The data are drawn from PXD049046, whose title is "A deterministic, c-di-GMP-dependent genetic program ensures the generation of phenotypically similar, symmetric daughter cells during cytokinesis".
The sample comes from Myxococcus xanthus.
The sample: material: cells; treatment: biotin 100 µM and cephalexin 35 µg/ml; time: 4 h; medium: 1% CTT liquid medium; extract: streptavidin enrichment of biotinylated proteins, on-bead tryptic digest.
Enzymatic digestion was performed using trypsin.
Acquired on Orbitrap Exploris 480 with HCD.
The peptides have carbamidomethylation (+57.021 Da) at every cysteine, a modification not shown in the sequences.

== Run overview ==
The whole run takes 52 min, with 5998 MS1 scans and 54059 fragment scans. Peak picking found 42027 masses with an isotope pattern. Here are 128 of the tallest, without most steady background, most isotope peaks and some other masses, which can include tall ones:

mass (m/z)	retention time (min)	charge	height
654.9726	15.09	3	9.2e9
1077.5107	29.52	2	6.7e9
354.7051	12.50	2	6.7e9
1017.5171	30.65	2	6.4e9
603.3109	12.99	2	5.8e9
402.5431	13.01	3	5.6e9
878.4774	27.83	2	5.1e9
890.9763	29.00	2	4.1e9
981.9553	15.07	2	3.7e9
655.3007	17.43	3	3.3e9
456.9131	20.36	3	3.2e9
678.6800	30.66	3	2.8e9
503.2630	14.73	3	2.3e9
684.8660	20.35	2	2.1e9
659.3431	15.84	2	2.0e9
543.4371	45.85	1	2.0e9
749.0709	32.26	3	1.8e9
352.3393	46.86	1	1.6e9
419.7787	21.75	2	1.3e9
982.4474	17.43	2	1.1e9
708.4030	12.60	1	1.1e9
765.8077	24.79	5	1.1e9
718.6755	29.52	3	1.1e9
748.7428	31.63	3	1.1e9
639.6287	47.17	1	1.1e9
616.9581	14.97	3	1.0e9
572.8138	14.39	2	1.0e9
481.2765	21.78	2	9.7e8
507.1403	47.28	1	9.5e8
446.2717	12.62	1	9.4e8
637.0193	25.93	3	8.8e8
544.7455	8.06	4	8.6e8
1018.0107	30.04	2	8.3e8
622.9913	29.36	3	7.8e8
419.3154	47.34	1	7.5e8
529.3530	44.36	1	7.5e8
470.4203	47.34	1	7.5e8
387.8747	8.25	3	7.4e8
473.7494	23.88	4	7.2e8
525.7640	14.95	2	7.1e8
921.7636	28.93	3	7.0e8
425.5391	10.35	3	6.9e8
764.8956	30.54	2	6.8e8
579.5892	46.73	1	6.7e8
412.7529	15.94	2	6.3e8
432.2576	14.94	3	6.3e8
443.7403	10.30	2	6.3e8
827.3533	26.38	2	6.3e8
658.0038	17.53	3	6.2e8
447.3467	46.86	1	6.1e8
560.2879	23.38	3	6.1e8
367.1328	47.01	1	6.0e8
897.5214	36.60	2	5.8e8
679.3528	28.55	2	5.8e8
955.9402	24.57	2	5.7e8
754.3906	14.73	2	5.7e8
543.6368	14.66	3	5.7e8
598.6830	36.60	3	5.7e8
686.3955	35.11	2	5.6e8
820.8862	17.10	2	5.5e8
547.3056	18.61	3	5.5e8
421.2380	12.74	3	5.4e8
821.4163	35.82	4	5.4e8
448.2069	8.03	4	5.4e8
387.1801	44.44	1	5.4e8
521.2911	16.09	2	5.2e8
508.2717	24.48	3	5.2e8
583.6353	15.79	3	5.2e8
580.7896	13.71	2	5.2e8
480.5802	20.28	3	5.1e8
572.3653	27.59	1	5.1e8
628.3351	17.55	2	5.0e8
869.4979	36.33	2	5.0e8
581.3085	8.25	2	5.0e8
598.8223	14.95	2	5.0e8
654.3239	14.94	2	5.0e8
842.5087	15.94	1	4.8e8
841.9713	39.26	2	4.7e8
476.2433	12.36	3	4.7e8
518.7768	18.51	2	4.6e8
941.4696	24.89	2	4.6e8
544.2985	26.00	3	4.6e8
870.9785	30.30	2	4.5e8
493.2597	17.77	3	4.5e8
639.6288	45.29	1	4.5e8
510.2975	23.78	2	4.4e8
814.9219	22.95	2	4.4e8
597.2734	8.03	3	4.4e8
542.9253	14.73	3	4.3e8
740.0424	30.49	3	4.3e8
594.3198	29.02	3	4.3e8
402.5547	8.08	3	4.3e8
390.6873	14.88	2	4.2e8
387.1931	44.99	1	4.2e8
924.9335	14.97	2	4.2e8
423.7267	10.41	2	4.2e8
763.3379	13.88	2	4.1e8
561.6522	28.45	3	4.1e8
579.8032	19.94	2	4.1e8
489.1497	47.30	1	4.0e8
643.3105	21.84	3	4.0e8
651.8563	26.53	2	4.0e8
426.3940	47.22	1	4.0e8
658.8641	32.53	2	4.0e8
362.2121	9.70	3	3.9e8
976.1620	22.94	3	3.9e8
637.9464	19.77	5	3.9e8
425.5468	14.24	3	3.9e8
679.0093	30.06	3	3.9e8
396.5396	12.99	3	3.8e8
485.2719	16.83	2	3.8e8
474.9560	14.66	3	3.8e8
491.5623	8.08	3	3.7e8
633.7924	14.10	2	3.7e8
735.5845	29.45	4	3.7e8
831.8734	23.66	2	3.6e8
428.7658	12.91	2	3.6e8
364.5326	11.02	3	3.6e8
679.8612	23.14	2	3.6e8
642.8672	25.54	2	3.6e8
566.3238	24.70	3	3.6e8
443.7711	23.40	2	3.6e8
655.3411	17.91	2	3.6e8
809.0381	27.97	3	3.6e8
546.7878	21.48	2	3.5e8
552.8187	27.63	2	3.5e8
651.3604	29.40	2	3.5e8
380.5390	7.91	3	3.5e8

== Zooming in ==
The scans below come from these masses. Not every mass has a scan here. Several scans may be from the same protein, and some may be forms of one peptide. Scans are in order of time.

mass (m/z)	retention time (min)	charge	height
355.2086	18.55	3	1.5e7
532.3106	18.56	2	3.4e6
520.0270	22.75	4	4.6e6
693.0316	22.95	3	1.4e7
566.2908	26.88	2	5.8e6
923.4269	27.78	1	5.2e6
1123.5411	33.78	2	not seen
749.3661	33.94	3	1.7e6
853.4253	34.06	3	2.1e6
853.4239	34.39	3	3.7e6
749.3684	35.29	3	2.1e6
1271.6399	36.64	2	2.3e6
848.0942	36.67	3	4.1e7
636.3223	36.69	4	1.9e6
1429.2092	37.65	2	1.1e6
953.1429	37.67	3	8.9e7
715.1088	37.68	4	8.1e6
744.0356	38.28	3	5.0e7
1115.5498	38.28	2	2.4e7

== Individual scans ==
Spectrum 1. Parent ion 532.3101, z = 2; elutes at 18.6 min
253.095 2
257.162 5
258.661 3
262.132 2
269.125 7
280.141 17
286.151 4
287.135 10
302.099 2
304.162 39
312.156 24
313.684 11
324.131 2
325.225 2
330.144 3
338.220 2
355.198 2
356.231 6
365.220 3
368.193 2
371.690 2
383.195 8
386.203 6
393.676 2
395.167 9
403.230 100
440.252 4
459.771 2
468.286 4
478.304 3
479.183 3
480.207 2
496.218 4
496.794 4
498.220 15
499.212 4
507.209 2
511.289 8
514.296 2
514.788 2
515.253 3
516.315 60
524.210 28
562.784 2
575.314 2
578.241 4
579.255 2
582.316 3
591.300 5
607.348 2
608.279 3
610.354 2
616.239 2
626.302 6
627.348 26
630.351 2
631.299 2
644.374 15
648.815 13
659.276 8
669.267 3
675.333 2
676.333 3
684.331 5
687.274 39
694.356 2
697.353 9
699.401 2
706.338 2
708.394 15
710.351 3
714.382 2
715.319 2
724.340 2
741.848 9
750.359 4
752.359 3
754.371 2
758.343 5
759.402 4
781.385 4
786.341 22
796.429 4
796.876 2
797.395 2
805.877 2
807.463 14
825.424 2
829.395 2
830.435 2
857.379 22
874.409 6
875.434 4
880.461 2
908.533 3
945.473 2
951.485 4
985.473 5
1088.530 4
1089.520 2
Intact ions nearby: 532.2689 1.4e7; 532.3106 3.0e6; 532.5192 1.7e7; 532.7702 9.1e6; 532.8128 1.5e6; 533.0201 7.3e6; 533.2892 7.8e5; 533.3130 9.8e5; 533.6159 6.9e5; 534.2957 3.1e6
Peptide call: AGKVTELFAK (0.90)
From: Biotin/lipoic acid binding domain protein (MXAN_1110, Q1DDA3)
Explained peaks: 365.220 (y3); 478.304 (y4); 607.348 (y5); 708.394 (y6); 807.463 (y7); 468.286 (y8^2+); 496.794 (y9^2+); 257.162 (b3); 356.231 (b4); 699.401 (b7); 459.771 (y8-NH3^2+); 338.220 (b4-H2O); 440.252 (b5-NH3)
Likely interfering peptide: AHADEYVAKPVDADQLVER/4 at m/z 532.27, with 280.141 (b3); 304.162 (y2); 395.167 (b4); 403.230 (y3); 516.315 (y4); 524.210 (b5); 644.374 (y5); 687.274 (b6); 759.402 (y6); 786.341 (b7); 830.435 (y7); 857.379 (b8); 945.473 (y8); 985.473 (b9)

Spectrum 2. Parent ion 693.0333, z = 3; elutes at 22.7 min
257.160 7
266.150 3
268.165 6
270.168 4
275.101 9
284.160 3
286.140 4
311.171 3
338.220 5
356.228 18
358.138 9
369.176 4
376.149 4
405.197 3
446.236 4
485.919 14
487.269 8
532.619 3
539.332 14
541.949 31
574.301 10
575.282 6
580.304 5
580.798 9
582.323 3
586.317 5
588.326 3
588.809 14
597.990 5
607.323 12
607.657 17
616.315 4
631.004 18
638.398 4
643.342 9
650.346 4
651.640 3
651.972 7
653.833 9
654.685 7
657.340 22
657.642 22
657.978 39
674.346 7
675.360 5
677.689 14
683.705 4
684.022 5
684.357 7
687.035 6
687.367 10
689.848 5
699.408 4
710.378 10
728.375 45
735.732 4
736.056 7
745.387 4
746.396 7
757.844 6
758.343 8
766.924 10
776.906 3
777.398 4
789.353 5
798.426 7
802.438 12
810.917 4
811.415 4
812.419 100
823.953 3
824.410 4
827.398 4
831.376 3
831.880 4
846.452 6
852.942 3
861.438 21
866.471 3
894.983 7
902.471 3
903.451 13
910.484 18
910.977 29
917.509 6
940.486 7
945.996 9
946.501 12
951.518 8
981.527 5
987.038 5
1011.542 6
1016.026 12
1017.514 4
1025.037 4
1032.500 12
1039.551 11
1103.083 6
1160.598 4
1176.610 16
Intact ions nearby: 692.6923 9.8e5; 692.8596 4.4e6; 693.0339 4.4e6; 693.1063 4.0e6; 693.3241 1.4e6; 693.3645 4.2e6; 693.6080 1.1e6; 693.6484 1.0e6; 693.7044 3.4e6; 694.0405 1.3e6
Relative to scan 1, this peptide measures about 1013.47 Da heavier. Recurring here: scan 1's b3, b4 and b7.
Peptide call: AGKVTELFAKEGTAVENNAK (0.99)
From: Biotin/lipoic acid binding domain protein (MXAN_1110, Q1DDA3)
Explained peaks: 446.236 (y4); 575.282 (y5); 674.346 (y6); 745.387 (y7); 903.451 (y9); 1032.500 (y10); 1160.598 (y11); 580.798 (y11^2+); 616.315 (y12^2+); 689.848 (y13^2+); 746.396 (y14^2+); 810.917 (y15^2+); 861.438 (y16^2+); 910.977 (y17^2+); 650.346 (y18^3+); 257.160 (b3); 356.228 (b4); 586.317 (b6); 699.408 (b7); 917.509 (b9); 852.942 (y16-NH3^2+); 902.471 (y17-NH3^2+); 338.220 (b4-H2O); 607.323 (b12-H2O^2+); 687.035 (p-H2O^3+); 687.367 (p-NH3^3+); 358.138 (internal ENN); 811.415 (y15^2+ iso1)

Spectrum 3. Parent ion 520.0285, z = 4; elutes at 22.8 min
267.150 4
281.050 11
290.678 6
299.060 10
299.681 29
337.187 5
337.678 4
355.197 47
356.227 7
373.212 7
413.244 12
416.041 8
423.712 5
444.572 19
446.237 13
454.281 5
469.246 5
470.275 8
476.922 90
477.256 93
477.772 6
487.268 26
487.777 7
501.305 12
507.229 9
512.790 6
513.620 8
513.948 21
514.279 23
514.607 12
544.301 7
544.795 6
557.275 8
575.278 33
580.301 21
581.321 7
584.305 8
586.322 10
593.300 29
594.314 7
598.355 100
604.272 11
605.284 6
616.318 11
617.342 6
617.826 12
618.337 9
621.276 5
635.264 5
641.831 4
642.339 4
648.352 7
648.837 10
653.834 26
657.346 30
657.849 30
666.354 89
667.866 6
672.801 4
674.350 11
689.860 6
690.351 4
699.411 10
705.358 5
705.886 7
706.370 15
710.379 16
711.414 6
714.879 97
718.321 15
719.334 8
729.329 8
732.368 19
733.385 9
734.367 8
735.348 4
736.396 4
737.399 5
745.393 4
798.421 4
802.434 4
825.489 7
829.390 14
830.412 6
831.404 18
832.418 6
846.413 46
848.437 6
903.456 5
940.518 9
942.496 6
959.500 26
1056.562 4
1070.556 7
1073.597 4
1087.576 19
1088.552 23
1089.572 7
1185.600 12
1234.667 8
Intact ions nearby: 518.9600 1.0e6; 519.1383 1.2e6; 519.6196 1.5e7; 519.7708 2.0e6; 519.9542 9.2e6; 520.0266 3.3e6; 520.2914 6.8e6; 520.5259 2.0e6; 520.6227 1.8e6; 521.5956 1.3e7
The same neutral mass as scan 2, at another charge and at about the same time. Recurring here: scan 2's b7, y4, y5, y6, y7, y9, y12^2+ and y13^2+.
Peptide call: AGKVTELFAKEGTAVENNAK (0.90)
From: Biotin/lipoic acid binding domain protein (MXAN_1110, Q1DDA3)
Explained peaks: 446.237 (y4); 575.278 (y5); 674.350 (y6); 337.678 (y6^2+); 745.393 (y7); 423.712 (y8^2+); 903.456 (y9); 616.318 (y12^2+); 689.860 (y13^2+); 356.227 (b4); 586.322 (b6); 699.411 (b7); 557.275 (y5-H2O); 737.399 (y14-H2O^2+); 657.849 (b13-H2O^2+)
Likely interfering peptide: KPPFFDNLPKEPK/3 at m/z 519.62, with 373.212 (y3); 470.275 (b4); 501.305 (y4); 598.355 (y5); 617.342 (b5); 825.489 (y7); 846.413 (b7); 940.518 (y8); 959.500 (b8); 1087.576 (y9)

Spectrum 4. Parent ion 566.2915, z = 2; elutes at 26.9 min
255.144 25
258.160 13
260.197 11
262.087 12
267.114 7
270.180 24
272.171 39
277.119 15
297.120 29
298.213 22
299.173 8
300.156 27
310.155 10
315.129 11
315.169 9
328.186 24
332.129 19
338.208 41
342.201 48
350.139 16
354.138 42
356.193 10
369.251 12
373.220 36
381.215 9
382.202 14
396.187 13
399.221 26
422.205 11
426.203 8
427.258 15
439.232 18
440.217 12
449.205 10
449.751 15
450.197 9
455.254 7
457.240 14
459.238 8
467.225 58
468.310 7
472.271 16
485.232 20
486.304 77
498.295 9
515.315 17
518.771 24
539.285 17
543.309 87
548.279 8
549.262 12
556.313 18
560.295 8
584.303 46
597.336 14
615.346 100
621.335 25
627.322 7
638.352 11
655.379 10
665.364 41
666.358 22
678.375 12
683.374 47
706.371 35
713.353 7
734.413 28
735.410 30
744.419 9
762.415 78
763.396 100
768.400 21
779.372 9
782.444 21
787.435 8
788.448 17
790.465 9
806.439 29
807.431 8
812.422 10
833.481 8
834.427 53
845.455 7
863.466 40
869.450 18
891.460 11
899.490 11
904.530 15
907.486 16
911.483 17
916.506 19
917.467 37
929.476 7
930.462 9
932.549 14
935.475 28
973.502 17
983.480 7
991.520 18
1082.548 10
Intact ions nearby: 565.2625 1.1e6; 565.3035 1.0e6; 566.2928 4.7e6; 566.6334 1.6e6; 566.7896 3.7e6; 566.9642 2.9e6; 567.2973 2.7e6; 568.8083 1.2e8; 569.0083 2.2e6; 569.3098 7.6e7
Peptide call: EGQGLVVVEAM (0.99)
From: Biotin/lipoic acid binding domain protein (MXAN_1110, Q1DDA3)
Explained peaks: 350.139 (y3); 449.205 (y4); 548.279 (y5); 315.129 (b3); 485.232 (b5); 584.303 (b6); 683.374 (b7); 782.444 (b8); 911.483 (b9); 332.129 (y3-H2O); 297.120 (b3-H2O); 354.138 (b4-H2O); 467.225 (b5-H2O); 665.364 (b7-H2O); 666.358 (b7-NH3); 457.240 (a5); 655.379 (a7)

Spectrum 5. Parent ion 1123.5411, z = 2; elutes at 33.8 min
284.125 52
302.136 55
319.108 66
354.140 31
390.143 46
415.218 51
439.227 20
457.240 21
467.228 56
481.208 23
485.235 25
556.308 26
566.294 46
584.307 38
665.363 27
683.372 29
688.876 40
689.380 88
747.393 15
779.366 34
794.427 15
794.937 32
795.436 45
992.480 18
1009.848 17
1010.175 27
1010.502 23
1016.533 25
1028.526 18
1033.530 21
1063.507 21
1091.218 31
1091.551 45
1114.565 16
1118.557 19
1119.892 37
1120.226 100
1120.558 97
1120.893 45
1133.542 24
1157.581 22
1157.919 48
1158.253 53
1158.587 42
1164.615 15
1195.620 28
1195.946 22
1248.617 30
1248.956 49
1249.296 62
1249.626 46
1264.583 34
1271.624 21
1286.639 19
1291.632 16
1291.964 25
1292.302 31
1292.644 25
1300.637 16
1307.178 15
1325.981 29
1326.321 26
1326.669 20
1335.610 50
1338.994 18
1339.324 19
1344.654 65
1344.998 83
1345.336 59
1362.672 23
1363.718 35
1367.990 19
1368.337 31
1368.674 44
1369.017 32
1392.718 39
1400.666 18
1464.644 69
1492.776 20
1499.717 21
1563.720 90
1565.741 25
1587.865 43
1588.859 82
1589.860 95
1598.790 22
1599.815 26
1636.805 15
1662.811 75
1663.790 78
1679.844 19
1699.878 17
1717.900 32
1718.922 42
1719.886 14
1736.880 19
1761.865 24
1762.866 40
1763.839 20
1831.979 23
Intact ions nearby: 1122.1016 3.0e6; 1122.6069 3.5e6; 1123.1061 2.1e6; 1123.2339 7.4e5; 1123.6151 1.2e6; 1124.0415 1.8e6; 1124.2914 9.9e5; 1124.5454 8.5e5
Peptide call: EGQGLVVVEAMK[Biotin]M[Oxidation]ENELK (0.35)
From: Biotin/lipoic acid binding domain protein (MXAN_1110, Q1DDA3), if the peptide is right
Explained peaks: 779.366 (y6); 1133.542 (y7); 1264.583 (y8); 1335.610 (y9); 1464.644 (y10); 1563.720 (y11); 1662.811 (y12); 1761.865 (y13); 485.235 (b5); 584.307 (b6); 683.372 (b7); 1271.624 (y9-CH4SO); 1400.666 (y10-CH4SO); 1598.790 (y12-CH4SO); 354.140 (b4-H2O); 467.228 (b5-H2O); 566.294 (b6-H2O); 665.363 (b7-H2O); 457.240 (a5); 556.308 (a6); 1091.551 (p-CH4SO^2+); 1762.866 (y13 iso1)

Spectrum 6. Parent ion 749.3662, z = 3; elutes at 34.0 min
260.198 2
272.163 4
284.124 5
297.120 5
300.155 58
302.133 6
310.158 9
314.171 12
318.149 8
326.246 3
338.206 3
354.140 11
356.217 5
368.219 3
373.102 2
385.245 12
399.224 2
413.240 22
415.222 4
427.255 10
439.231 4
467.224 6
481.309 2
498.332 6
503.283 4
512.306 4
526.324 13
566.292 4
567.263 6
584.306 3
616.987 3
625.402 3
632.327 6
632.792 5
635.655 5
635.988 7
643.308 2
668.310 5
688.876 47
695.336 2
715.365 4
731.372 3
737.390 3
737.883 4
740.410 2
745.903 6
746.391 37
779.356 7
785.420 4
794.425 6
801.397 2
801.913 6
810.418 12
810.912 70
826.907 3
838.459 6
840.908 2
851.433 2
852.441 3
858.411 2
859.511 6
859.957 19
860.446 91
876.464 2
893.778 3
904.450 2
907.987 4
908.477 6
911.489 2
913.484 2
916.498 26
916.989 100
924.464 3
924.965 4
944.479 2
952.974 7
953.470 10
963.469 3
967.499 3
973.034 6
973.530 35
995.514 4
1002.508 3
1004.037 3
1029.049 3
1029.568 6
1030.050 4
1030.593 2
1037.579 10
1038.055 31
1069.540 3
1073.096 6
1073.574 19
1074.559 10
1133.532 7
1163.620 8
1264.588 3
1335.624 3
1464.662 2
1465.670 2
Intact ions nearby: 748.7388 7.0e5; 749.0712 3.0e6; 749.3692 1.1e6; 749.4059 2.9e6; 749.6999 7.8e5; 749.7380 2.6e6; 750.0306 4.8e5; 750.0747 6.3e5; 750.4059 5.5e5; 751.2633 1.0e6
Peptide call: EGQGLVVVEAMK[Biotin]M[Oxidation]ENELK (0.40)
From: Biotin/lipoic acid binding domain protein (MXAN_1110, Q1DDA3), if the peptide is right
Explained peaks: 260.198 (y2); 503.283 (y4); 632.327 (y5); 779.356 (y6); 1133.532 (y7); 567.263 (y7^2+); 1264.588 (y8); 632.792 (y8^2+); 1335.624 (y9); 668.310 (y9^2+); 1464.662 (y10); 584.306 (b6); 911.489 (b9); 715.365 (y6-CH4SO); 1069.540 (y7-CH4SO); 297.120 (b3-H2O); 354.140 (b4-H2O); 467.224 (b5-H2O); 566.292 (b6-H2O); 1465.670 (y10 iso1)

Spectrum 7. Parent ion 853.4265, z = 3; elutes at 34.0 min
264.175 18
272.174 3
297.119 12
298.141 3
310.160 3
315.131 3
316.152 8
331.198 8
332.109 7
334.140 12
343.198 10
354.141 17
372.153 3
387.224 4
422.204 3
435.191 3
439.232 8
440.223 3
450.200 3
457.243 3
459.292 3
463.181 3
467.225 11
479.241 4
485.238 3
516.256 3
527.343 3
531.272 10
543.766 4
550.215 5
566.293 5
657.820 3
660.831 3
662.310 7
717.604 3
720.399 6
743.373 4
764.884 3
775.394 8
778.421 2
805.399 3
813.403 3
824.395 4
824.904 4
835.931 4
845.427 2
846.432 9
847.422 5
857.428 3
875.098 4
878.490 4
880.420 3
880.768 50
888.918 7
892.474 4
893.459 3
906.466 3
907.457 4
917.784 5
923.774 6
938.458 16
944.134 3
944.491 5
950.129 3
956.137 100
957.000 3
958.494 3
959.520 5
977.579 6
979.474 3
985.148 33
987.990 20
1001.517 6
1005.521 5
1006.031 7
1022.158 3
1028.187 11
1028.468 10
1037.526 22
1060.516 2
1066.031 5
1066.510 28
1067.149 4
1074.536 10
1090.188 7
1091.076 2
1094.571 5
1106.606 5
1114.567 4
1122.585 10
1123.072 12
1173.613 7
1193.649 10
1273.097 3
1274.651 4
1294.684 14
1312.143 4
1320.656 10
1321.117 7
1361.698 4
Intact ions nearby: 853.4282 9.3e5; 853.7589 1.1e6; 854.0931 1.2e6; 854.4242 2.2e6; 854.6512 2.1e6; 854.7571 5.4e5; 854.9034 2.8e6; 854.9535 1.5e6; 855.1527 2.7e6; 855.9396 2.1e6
Peptide call: EGQGLVVVEAMK[Biotin]M[Oxidation]ENELKSPK (0.50) or EGQGLVVVEAM[Oxidation]K[Biotin]MENELKSPK (0.35)
Too few site-determining ions to place the modification firmly.
From: Biotin/lipoic acid binding domain protein (MXAN_1110, Q1DDA3)
Explained peaks, taking the likeliest candidate: 331.198 (y3); 459.292 (y4); 824.395 (y12^2+); 888.918 (y13^2+); 938.458 (y14^2+); 987.990 (y15^2+); 1037.526 (y16^2+); 1122.585 (y18^2+); 315.131 (b3); 372.153 (b4); 485.238 (b5); 880.420 (y13-NH3^2+); 979.474 (y15-NH3^2+); 1005.521 (y16-CH4SO^2+); 297.119 (b3-H2O); 354.141 (b4-H2O); 467.225 (b5-H2O); 566.293 (b6-H2O); 457.243 (a5); 847.422 (p-H2O^3+); 824.904 (y12^2+ iso1); 1006.031 (y16-CH4SO^2+ iso1)

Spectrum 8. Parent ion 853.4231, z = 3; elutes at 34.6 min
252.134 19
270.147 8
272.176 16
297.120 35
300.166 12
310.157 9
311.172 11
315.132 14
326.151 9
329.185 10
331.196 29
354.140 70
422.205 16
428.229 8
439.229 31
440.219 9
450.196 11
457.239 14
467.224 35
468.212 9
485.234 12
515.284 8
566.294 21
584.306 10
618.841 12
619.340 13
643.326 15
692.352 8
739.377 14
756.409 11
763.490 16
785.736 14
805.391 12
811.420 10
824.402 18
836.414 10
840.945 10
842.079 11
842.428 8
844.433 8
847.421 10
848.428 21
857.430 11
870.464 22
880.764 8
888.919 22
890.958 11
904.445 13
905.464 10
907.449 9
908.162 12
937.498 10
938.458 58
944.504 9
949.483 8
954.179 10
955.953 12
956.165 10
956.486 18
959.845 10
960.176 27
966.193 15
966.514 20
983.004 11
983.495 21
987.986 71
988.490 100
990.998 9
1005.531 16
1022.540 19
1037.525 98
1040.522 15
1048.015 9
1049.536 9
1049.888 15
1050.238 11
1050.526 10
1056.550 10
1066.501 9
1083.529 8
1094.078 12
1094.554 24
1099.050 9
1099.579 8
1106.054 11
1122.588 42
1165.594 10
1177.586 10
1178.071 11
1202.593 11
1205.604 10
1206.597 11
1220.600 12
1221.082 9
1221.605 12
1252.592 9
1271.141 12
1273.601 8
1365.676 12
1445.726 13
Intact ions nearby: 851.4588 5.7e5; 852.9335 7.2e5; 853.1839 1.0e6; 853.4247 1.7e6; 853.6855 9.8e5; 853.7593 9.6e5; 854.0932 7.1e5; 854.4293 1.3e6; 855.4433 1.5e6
Relative to scan 4, the neutral mass is about 1426.68 Da heavier. Recurring here: scan 4's b3, b5 and b6.
Peptide call: EGQGLVVVEAMK[Biotin]M[Oxidation]ENELKSPK (0.70) or EGQGLVVVEAMKM[Oxidation]ENELKSPK[Biotin] (0.05) or EGQGLVVVEAMKM[Oxidation]ENELK[Biotin]SPK (0.05) or EGQGLVVVEAM[Oxidation]K[Biotin]MENELKSPK (0.05)
Too few site-determining ions to place the modification firmly.
From: Biotin/lipoic acid binding domain protein (MXAN_1110, Q1DDA3)
Explained peaks, taking the likeliest candidate: 331.196 (y3); 944.504 (y8); 1445.726 (y10); 824.402 (y12^2+); 888.919 (y13^2+); 938.458 (y14^2+); 987.986 (y15^2+); 1037.525 (y16^2+); 1094.078 (y17^2+); 1122.588 (y18^2+); 315.132 (b3); 485.234 (b5); 584.306 (b6); 1206.597 (b20^2+); 1005.531 (y16-CH4SO^2+); 1177.586 (y19-H2O^2+); 1178.071 (y19-NH3^2+); 297.120 (b3-H2O); 354.140 (b4-H2O); 467.224 (b5-H2O); 468.212 (b5-NH3); 566.294 (b6-H2O); 457.239 (a5); 847.421 (p-H2O^3+); 988.490 (y15^2+ iso1)

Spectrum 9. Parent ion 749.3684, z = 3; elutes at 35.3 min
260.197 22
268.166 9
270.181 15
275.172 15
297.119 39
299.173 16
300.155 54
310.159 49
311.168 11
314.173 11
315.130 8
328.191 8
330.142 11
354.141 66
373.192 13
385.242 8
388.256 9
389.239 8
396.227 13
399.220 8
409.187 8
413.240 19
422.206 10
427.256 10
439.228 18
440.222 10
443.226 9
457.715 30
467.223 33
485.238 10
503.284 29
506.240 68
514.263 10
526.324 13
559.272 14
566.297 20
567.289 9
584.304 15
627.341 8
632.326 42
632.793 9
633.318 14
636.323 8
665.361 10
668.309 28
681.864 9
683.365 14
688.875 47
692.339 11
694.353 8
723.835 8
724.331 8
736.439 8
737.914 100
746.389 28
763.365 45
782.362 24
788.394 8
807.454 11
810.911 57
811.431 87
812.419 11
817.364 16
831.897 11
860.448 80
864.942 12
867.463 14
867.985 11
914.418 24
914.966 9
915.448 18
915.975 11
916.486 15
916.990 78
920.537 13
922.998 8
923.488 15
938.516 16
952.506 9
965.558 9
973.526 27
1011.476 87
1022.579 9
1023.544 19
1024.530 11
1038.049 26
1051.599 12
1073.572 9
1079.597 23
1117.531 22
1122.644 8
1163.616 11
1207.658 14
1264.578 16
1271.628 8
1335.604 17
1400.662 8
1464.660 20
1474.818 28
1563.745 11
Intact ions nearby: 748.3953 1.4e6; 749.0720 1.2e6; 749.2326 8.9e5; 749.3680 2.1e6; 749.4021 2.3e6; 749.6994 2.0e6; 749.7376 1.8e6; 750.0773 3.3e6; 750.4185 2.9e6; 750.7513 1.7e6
Relative to scan 4, this peptide measures about 1114.51 Da heavier. Recurring here: that scan's b3, b5, b6 and b7. Shifted by that mass: that scan's y3 to 1464.660 (y10 here), y4 to 1563.745 (y11 here).
Peptide call: EGQGLVVVEAM[Oxidation]K[Biotin]MENELK (0.90)
From: Biotin/lipoic acid binding domain protein (MXAN_1110, Q1DDA3)
Explained peaks: 260.197 (y2); 389.239 (y3); 503.284 (y4); 632.326 (y5); 763.365 (y6); 1117.531 (y7); 559.272 (y7^2+); 1264.578 (y8); 632.793 (y8^2+); 1335.604 (y9); 668.309 (y9^2+); 1464.660 (y10); 1563.745 (y11); 782.362 (y11^2+); 831.897 (y12^2+); 315.130 (b3); 485.238 (b5); 584.304 (b6); 683.365 (b7); 1400.662 (y10-CH4SO); 723.835 (y10-H2O^2+); 724.331 (y10-NH3^2+); 297.119 (b3-H2O); 354.141 (b4-H2O); 467.223 (b5-H2O); 566.297 (b6-H2O); 665.361 (b7-H2O); 270.181 (internal GLV); 299.173 (internal QGL); 300.155 (internal VEA); 427.256 (internal VVVE)

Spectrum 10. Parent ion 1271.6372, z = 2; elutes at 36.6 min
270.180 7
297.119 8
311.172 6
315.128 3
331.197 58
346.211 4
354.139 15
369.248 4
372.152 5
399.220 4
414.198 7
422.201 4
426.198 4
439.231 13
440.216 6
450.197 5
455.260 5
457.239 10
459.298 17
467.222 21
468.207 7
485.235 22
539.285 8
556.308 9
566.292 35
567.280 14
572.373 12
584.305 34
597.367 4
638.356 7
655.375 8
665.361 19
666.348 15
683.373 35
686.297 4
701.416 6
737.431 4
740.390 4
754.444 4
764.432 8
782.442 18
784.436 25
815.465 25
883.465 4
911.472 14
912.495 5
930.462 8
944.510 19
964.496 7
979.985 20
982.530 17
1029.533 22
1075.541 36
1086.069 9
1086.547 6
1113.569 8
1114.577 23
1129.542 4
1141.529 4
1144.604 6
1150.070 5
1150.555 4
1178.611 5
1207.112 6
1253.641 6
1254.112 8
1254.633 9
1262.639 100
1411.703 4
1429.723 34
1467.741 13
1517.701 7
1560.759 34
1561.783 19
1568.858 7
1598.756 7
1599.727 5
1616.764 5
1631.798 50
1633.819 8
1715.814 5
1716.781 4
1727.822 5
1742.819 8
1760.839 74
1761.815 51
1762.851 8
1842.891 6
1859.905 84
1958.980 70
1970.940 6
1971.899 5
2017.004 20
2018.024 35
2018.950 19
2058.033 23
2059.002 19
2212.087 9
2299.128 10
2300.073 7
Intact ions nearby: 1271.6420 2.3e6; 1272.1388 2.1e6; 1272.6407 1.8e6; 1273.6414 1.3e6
Relative to scan 9, the neutral mass is about 296.18 Da heavier. The peaks in common include that scan's b3, b5, b6 and b7. Moved by the same mass, divided by the ion's charge: that scan's y8 to 1560.759 (y11 here), y9 to 1631.798 (y12 here), y10 to 1760.839 (y13 here), y11 to 1859.905 (y14 here), y11^2+ to 930.462 (y14^2+ here).
Peptide call: EGQGLVVVEAMK[Biotin]MENELKSPK (0.90)
From: Biotin/lipoic acid binding domain protein (MXAN_1110, Q1DDA3)
Explained peaks: 331.197 (y3); 459.298 (y4); 572.373 (y5); 701.416 (y6); 815.465 (y7); 944.510 (y8); 1075.541 (y9); 1429.723 (y10); 1560.759 (y11); 1631.798 (y12); 1760.839 (y13); 1859.905 (y14); 930.462 (y14^2+); 1958.980 (y15); 979.985 (y15^2+); 2058.033 (y16); 1029.533 (y16^2+); 1086.069 (y17^2+); 1114.577 (y18^2+); 1178.611 (y19^2+); 1207.112 (y20^2+); 315.128 (b3); 372.152 (b4); 485.235 (b5); 584.305 (b6); 683.373 (b7); 782.442 (b8); 911.472 (b9); 982.530 (b10); 1113.569 (b11); 1467.741 (b12); 1598.756 (b13); 1727.822 (b14); 1970.940 (b16); 2212.087 (b18); 2299.128 (b19); 1150.070 (b19^2+); 1411.703 (y10-H2O); 1742.819 (y13-H2O); 1842.891 (y14-NH3); 297.119 (b3-H2O); 354.139 (b4-H2O); 467.222 (b5-H2O); 468.207 (b5-NH3); 566.292 (b6-H2O); 567.280 (b6-NH3); 665.361 (b7-H2O); 666.348 (b7-NH3); 764.432 (b8-H2O); 964.496 (b10-H2O); 1141.529 (b19-NH3^2+); 457.239 (a5); 556.308 (a6); 655.375 (a7); 754.444 (a8); 1262.639 (p-H2O^2+); 270.180 (internal GLV); 369.248 (internal GLVV); 686.297 (internal EAMK[Biotin])

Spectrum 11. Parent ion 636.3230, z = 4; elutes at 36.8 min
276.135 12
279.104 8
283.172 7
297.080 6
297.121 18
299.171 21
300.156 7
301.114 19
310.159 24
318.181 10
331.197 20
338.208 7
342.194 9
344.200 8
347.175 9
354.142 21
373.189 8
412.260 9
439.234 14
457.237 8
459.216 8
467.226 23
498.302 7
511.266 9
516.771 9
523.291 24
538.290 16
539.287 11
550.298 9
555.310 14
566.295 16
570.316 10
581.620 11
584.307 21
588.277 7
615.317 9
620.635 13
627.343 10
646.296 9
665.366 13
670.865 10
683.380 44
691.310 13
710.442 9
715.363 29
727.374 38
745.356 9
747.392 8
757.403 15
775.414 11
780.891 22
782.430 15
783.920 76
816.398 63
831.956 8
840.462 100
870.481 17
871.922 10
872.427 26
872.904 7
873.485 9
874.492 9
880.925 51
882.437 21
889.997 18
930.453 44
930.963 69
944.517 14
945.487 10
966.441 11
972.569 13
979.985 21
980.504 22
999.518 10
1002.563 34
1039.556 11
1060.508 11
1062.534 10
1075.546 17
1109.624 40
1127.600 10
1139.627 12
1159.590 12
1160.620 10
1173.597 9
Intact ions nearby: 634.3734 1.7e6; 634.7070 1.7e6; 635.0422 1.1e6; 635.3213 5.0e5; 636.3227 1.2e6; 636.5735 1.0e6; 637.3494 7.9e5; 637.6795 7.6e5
Peptide call: EGQGLVVVEAMK[Biotin]MENELKSPK (0.40)
From: Biotin/lipoic acid binding domain protein (MXAN_1110, Q1DDA3), if the peptide is right
Explained peaks: 331.197 (y3); 944.517 (y8); 1075.546 (y9); 715.363 (y10^2+); 780.891 (y11^2+); 816.398 (y12^2+); 880.925 (y13^2+); 930.453 (y14^2+); 620.635 (y14^3+); 979.985 (y15^2+); 584.307 (b6); 683.380 (b7); 782.430 (b8); 871.922 (y13-H2O^2+); 297.121 (b3-H2O); 354.142 (b4-H2O); 467.226 (b5-H2O); 566.295 (b6-H2O); 665.366 (b7-H2O); 299.171 (internal QGL); 300.156 (internal VEA); 930.963 (y14^2+ iso1)

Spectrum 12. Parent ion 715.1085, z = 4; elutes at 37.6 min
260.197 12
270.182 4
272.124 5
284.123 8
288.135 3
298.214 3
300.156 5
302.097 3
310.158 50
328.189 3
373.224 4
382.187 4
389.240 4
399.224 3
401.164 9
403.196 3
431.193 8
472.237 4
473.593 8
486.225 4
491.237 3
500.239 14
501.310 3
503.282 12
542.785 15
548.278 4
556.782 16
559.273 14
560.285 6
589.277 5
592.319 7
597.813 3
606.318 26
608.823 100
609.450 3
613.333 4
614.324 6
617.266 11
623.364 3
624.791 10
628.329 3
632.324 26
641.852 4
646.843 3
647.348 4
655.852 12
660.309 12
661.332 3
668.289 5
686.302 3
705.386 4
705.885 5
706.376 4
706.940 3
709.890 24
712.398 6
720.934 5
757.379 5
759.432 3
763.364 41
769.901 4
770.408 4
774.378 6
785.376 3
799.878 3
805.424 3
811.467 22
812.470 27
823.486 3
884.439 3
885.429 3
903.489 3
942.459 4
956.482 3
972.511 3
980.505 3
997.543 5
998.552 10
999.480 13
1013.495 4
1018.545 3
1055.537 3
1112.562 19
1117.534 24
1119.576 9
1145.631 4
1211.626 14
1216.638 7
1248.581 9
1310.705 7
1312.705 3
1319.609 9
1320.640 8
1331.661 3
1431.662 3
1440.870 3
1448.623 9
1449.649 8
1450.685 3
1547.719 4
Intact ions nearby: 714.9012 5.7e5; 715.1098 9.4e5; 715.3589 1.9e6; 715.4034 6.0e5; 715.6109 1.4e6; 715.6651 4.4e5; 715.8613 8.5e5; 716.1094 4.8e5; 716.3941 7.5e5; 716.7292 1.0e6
Compared with scan 9, the neutral mass is about 611.32 Da heavier. The peaks in common include that scan's y2, y3, y4, y5, y6, y7 and y7^2+.
Peptide call: VGDEVKEGQGLVVVEAMK[Biotin]MENELK (0.90)
From: Biotin/lipoic acid binding domain protein (MXAN_1110, Q1DDA3)
Explained peaks: 260.197 (y2); 389.240 (y3); 503.282 (y4); 632.324 (y5); 763.364 (y6); 382.187 (y6^2+); 1117.534 (y7); 559.273 (y7^2+); 1248.581 (y8); 624.791 (y8^2+); 1319.609 (y9); 660.309 (y9^2+); 1547.719 (y11); 774.378 (y11^2+); 272.124 (b3); 401.164 (b4); 500.239 (b5); 628.329 (b6); 757.379 (b7); 942.459 (b9); 999.480 (b10); 1112.562 (b11); 556.782 (b11^2+); 1211.626 (b12); 606.318 (b12^2+); 1310.705 (b13); 655.852 (b13^2+); 705.386 (b14^2+); 769.901 (b15^2+); 805.424 (b16^2+); 614.324 (y5-H2O); 491.237 (b10-H2O^2+); 548.278 (b11-NH3^2+); 597.813 (b12-NH3^2+); 646.843 (b13-H2O^2+); 647.348 (b13-NH3^2+); 472.237 (a5); 270.182 (internal GLV); 298.214 (internal VVV); 300.156 (internal VEA); 302.097 (internal GDE); 328.189 (internal VVE); 399.224 (internal VVEA); 431.193 (internal VEAM); 617.266 (internal MK[Biotin]M); 686.302 (internal EAMK[Biotin]); 705.885 (b14^2+ iso1); 770.408 (b15^2+ iso1)

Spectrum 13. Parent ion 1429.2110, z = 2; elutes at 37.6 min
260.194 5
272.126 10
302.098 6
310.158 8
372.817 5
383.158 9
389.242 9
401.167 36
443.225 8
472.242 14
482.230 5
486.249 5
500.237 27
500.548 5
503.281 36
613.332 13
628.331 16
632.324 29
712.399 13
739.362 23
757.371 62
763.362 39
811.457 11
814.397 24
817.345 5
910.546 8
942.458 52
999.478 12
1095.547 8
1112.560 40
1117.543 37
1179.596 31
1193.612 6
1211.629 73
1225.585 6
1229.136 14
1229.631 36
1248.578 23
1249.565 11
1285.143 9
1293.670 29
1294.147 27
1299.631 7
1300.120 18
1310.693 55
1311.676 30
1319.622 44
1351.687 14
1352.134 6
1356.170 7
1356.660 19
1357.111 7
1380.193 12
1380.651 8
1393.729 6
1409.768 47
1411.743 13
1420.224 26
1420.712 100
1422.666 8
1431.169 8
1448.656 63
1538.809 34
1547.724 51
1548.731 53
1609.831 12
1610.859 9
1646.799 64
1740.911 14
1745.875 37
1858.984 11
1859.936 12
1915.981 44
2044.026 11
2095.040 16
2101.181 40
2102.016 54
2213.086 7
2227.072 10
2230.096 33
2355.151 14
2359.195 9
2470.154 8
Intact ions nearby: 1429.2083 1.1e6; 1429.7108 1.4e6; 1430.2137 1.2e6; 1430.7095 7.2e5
Same neutral mass as scan 12, in a different charge state and at about the same time. Recurring here: that scan's y3, y4, y5, y6, y7, y8, y9 and y11.
Peptide call: VGDEVKEGQGLVVVEAMK[Biotin]MENELK (0.90)
From: Biotin/lipoic acid binding domain protein (MXAN_1110, Q1DDA3)
Explained peaks: 260.194 (y2); 389.242 (y3); 503.281 (y4); 632.324 (y5); 763.362 (y6); 1117.543 (y7); 1248.578 (y8); 1319.622 (y9); 1448.656 (y10); 1547.724 (y11); 1646.799 (y12); 1745.875 (y13); 1858.984 (y14); 1915.981 (y15); 2044.026 (y16); 2230.096 (y18); 1179.596 (y19^2+); 1229.136 (y20^2+); 1293.670 (y21^2+); 272.126 (b3); 401.167 (b4); 500.237 (b5); 628.331 (b6); 757.371 (b7); 814.397 (b8); 942.458 (b9); 999.478 (b10); 1112.560 (b11); 1211.629 (b12); 1310.693 (b13); 1409.768 (b14); 1538.809 (b15); 1609.831 (b16); 1740.911 (b17); 2095.040 (b18); 2355.151 (b20); 1299.631 (b22^2+); 1356.170 (b23^2+); 486.249 (y4-NH3); 2213.086 (y18-NH3); 1285.143 (y21-NH3^2+); 383.158 (b4-H2O); 482.230 (b5-H2O); 739.362 (b7-H2O); 1095.547 (b11-NH3); 1193.612 (b12-H2O); 472.242 (a5); 1420.224 (p-H2O^2+); 1420.712 (p-NH3^2+); 302.098 (internal GDE); 443.225 (internal KEGQ); 1229.631 (y20^2+ iso1); 1548.731 (y11 iso1)

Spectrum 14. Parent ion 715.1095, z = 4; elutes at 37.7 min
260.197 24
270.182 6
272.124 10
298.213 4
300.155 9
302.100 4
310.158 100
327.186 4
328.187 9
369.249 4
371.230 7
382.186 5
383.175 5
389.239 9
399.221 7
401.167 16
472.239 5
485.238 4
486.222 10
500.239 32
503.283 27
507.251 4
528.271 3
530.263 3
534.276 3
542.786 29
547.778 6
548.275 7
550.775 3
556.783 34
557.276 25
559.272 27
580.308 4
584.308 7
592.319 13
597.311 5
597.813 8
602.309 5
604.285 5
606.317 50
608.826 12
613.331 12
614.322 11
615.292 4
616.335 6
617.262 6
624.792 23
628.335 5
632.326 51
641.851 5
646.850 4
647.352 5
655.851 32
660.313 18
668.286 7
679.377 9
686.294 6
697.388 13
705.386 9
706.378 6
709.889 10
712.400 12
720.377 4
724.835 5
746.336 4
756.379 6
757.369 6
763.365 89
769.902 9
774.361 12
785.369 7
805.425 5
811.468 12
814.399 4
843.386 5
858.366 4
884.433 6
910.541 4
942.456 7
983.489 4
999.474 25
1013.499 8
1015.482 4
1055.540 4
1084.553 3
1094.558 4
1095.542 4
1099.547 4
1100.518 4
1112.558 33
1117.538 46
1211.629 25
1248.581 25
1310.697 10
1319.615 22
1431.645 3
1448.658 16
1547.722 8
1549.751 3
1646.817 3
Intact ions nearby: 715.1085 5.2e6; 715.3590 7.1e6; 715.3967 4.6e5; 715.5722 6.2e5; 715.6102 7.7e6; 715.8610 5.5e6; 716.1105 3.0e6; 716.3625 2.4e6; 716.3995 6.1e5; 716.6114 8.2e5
Same neutral mass as scan 13, at another charge and at about the same time. Recurring here: scan 13's y4, y5, y6, y7, y8, y9, y10 and y11.
Peptide call: VGDEVKEGQGLVVVEAMK[Biotin]MENELK (0.90)
From: Biotin/lipoic acid binding domain protein (MXAN_1110, Q1DDA3)
Explained peaks: 260.197 (y2); 389.239 (y3); 503.283 (y4); 632.326 (y5); 763.365 (y6); 382.186 (y6^2+); 1117.538 (y7); 559.272 (y7^2+); 1248.581 (y8); 624.792 (y8^2+); 1319.615 (y9); 660.313 (y9^2+); 1448.658 (y10); 724.835 (y10^2+); 1547.722 (y11); 774.361 (y11^2+); 272.124 (b3); 401.167 (b4); 500.239 (b5); 628.335 (b6); 757.369 (b7); 814.399 (b8); 942.456 (b9); 999.474 (b10); 1112.558 (b11); 556.783 (b11^2+); 1211.629 (b12); 606.317 (b12^2+); 1310.697 (b13); 655.851 (b13^2+); 705.386 (b14^2+); 769.902 (b15^2+); 805.425 (b16^2+); 371.230 (y3-H2O); 615.292 (y5-NH3); 746.336 (y6-NH3); 1100.518 (y7-NH3); 1431.645 (y10-NH3); 1094.558 (b11-H2O); 1095.542 (b11-NH3); 547.778 (b11-H2O^2+); 548.275 (b11-NH3^2+); 597.311 (b12-H2O^2+); 646.850 (b13-H2O^2+); 472.239 (a5); 270.182 (internal GLV); 298.213 (internal VVV); 300.155 (internal VEA); 302.100 (internal GDE); 328.187 (internal VVE); 369.249 (internal GLVV); 399.221 (internal VVEA); 486.222 (internal MK[Biotin]); 617.262 (internal MK[Biotin]M); 647.352 (b13-H2O^2+ iso1)

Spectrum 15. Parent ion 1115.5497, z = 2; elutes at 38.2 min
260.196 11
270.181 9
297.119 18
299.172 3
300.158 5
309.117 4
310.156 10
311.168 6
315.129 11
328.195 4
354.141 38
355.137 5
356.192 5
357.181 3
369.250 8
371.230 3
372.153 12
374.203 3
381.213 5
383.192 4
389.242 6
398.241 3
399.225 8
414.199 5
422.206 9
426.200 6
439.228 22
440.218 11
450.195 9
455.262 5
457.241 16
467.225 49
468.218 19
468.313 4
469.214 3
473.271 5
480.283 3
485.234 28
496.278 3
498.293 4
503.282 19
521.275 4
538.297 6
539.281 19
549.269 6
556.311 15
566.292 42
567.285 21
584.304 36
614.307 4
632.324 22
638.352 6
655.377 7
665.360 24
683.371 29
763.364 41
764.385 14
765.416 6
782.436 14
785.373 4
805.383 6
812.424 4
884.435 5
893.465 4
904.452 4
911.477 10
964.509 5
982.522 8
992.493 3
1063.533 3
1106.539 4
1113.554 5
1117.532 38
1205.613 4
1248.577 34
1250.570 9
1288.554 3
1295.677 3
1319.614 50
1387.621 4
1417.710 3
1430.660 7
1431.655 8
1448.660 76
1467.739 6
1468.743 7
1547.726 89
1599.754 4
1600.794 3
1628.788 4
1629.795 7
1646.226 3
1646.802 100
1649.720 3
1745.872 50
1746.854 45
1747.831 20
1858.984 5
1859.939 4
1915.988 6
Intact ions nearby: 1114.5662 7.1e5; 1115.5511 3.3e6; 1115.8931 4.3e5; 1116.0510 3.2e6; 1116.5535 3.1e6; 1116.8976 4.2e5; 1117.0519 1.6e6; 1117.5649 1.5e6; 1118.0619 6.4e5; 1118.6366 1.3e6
Against scan 9, the neutral mass is about 16.00 Da lighter. Recurring here: scan 9's b6, b7, y2, y3, y4, y5, y6 and y7. Moved by the same mass: scan 9's y8 to 1248.577, y9 to 1319.614, y10 to 1448.660, y11 to 1547.726.
Peptide call: EGQGLVVVEAMK[Biotin]MENELK (0.90)
From: Biotin/lipoic acid binding domain protein (MXAN_1110, Q1DDA3)
Explained peaks: 260.196 (y2); 389.242 (y3); 503.282 (y4); 632.324 (y5); 763.364 (y6); 1117.532 (y7); 1248.577 (y8); 1319.614 (y9); 1448.660 (y10); 1547.726 (y11); 1646.802 (y12); 1745.872 (y13); 1915.988 (y15); 315.129 (b3); 372.153 (b4); 485.234 (b5); 584.304 (b6); 683.371 (b7); 782.436 (b8); 911.477 (b9); 982.522 (b10); 1113.554 (b11); 1467.739 (b12); 371.230 (y3-H2O); 614.307 (y5-H2O); 1430.660 (y10-H2O); 1431.655 (y10-NH3); 1628.788 (y12-H2O); 297.119 (b3-H2O); 354.141 (b4-H2O); 467.225 (b5-H2O); 566.292 (b6-H2O); 567.285 (b6-NH3); 665.360 (b7-H2O); 765.416 (b8-NH3); 893.465 (b9-H2O); 964.509 (b10-H2O); 457.241 (a5); 556.311 (a6); 655.377 (a7); 1106.539 (p-H2O^2+); 270.181 (internal GLV); 299.172 (internal QGL); 356.192 (internal GQGL); 369.250 (internal GLVV); 398.241 (internal QGLV); 399.225 (internal VVEA); 1468.743 (b12 iso1)

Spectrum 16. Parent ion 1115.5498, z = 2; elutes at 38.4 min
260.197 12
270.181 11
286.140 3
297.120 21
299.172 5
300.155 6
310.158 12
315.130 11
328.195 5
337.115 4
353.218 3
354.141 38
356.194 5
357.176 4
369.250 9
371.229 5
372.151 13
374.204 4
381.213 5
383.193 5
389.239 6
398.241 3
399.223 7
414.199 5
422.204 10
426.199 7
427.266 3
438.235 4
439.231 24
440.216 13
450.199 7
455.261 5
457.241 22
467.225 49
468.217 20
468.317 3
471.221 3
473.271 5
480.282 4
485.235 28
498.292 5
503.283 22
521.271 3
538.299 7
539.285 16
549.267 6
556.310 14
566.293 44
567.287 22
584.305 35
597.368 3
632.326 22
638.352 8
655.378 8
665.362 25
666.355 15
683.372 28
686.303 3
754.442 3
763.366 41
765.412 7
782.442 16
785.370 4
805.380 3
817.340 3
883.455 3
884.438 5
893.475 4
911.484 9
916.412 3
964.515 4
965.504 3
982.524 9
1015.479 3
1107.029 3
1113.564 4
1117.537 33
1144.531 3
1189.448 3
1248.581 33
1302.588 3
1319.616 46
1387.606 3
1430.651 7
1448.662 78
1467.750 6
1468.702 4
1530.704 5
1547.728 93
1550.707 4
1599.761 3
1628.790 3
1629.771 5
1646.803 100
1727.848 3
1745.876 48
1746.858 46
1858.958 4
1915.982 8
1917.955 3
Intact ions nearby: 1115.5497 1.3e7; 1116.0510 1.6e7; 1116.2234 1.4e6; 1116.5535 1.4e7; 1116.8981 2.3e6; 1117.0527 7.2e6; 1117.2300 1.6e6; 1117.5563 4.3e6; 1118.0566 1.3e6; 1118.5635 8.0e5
Same precursor as scan 15 and at about the same time. The peaks in common include that scan's y7, y8, y9, y10, y11, y12, y13 and y15.
Peptide call: EGQGLVVVEAMK[Biotin]MENELK (0.90)
From: Biotin/lipoic acid binding domain protein (MXAN_1110, Q1DDA3)
Explained peaks: 260.197 (y2); 389.239 (y3); 503.283 (y4); 632.326 (y5); 763.366 (y6); 1117.537 (y7); 1248.581 (y8); 1319.616 (y9); 1448.662 (y10); 1547.728 (y11); 1646.803 (y12); 1745.876 (y13); 1858.958 (y14); 1915.982 (y15); 315.130 (b3); 372.151 (b4); 485.235 (b5); 584.305 (b6); 683.372 (b7); 782.442 (b8); 911.484 (b9); 982.524 (b10); 1113.564 (b11); 371.229 (y3-H2O); 1302.588 (y9-NH3); 1430.651 (y10-H2O); 1530.704 (y11-NH3); 1628.790 (y12-H2O); 1629.771 (y12-NH3); 297.120 (b3-H2O); 354.141 (b4-H2O); 467.225 (b5-H2O); 566.293 (b6-H2O); 665.362 (b7-H2O); 765.412 (b8-NH3); 893.475 (b9-H2O); 964.515 (b10-H2O); 457.241 (a5); 556.310 (a6); 655.378 (a7); 754.442 (a8); 1107.029 (p-NH3^2+); 270.181 (internal GLV); 299.172 (internal QGL); 300.155 (internal VEA); 356.194 (internal GQGL); 357.176 (internal NEL); 369.250 (internal GLVV); 398.241 (internal QGLV); 399.223 (internal VVEA); 686.303 (internal EAMK[Biotin])

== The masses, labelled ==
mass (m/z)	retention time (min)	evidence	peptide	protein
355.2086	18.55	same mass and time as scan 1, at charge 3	AGKVTELFAK	Biotin/lipoic acid binding domain protein (Q1DDA3)
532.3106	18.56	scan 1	AGKVTELFAK	Biotin/lipoic acid binding domain protein (Q1DDA3)
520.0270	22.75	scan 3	AGKVTELFAKEGTAVENNAK	Biotin/lipoic acid binding domain protein (Q1DDA3)
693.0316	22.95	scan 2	AGKVTELFAKEGTAVENNAK	Biotin/lipoic acid binding domain protein (Q1DDA3)
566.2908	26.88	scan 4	EGQGLVVVEAM	Biotin/lipoic acid binding domain protein (Q1DDA3)
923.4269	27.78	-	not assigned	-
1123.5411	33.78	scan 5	EGQGLVVVEAMK[Biotin]M[Oxidation]ENELK (only a guess)	Biotin/lipoic acid binding domain protein (Q1DDA3), if the peptide is right
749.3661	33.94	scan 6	EGQGLVVVEAMK[Biotin]M[Oxidation]ENELK (only a guess)	Biotin/lipoic acid binding domain protein (Q1DDA3), if the peptide is right
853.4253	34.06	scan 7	EGQGLVVVEAMK[Biotin]M[Oxidation]ENELKSPK (site uncertain)	Biotin/lipoic acid binding domain protein (Q1DDA3)
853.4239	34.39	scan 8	EGQGLVVVEAMK[Biotin]M[Oxidation]ENELKSPK (site uncertain)	Biotin/lipoic acid binding domain protein (Q1DDA3)
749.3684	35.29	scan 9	EGQGLVVVEAM[Oxidation]K[Biotin]MENELK	Biotin/lipoic acid binding domain protein (Q1DDA3)
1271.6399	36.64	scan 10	EGQGLVVVEAMK[Biotin]MENELKSPK	Biotin/lipoic acid binding domain protein (Q1DDA3)
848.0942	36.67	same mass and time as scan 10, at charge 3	EGQGLVVVEAMK[Biotin]MENELKSPK	Biotin/lipoic acid binding domain protein (Q1DDA3)
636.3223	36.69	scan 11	EGQGLVVVEAMK[Biotin]MENELKSPK (only a guess)	Biotin/lipoic acid binding domain protein (Q1DDA3), if the peptide is right
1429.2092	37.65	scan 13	VGDEVKEGQGLVVVEAMK[Biotin]MENELK	Biotin/lipoic acid binding domain protein (Q1DDA3)
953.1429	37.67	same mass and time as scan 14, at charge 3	VGDEVKEGQGLVVVEAMK[Biotin]MENELK	Biotin/lipoic acid binding domain protein (Q1DDA3)
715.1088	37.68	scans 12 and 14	VGDEVKEGQGLVVVEAMK[Biotin]MENELK	Biotin/lipoic acid binding domain protein (Q1DDA3)
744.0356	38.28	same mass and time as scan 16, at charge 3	EGQGLVVVEAMK[Biotin]MENELK	Biotin/lipoic acid binding domain protein (Q1DDA3)
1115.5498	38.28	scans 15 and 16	EGQGLVVVEAMK[Biotin]MENELK	Biotin/lipoic acid binding domain protein (Q1DDA3)

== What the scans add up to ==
- Scans 1, 2, 3, 4, 7, 8, 9, 10, 12, 13, 14, 15 and 16: 6 peptides of Biotin/lipoic acid binding domain protein (MXAN_1110, Q1DDA3). These scans cover residues 118-164 of its 169 residues. Scans 5, 6 and 11 may belong here too.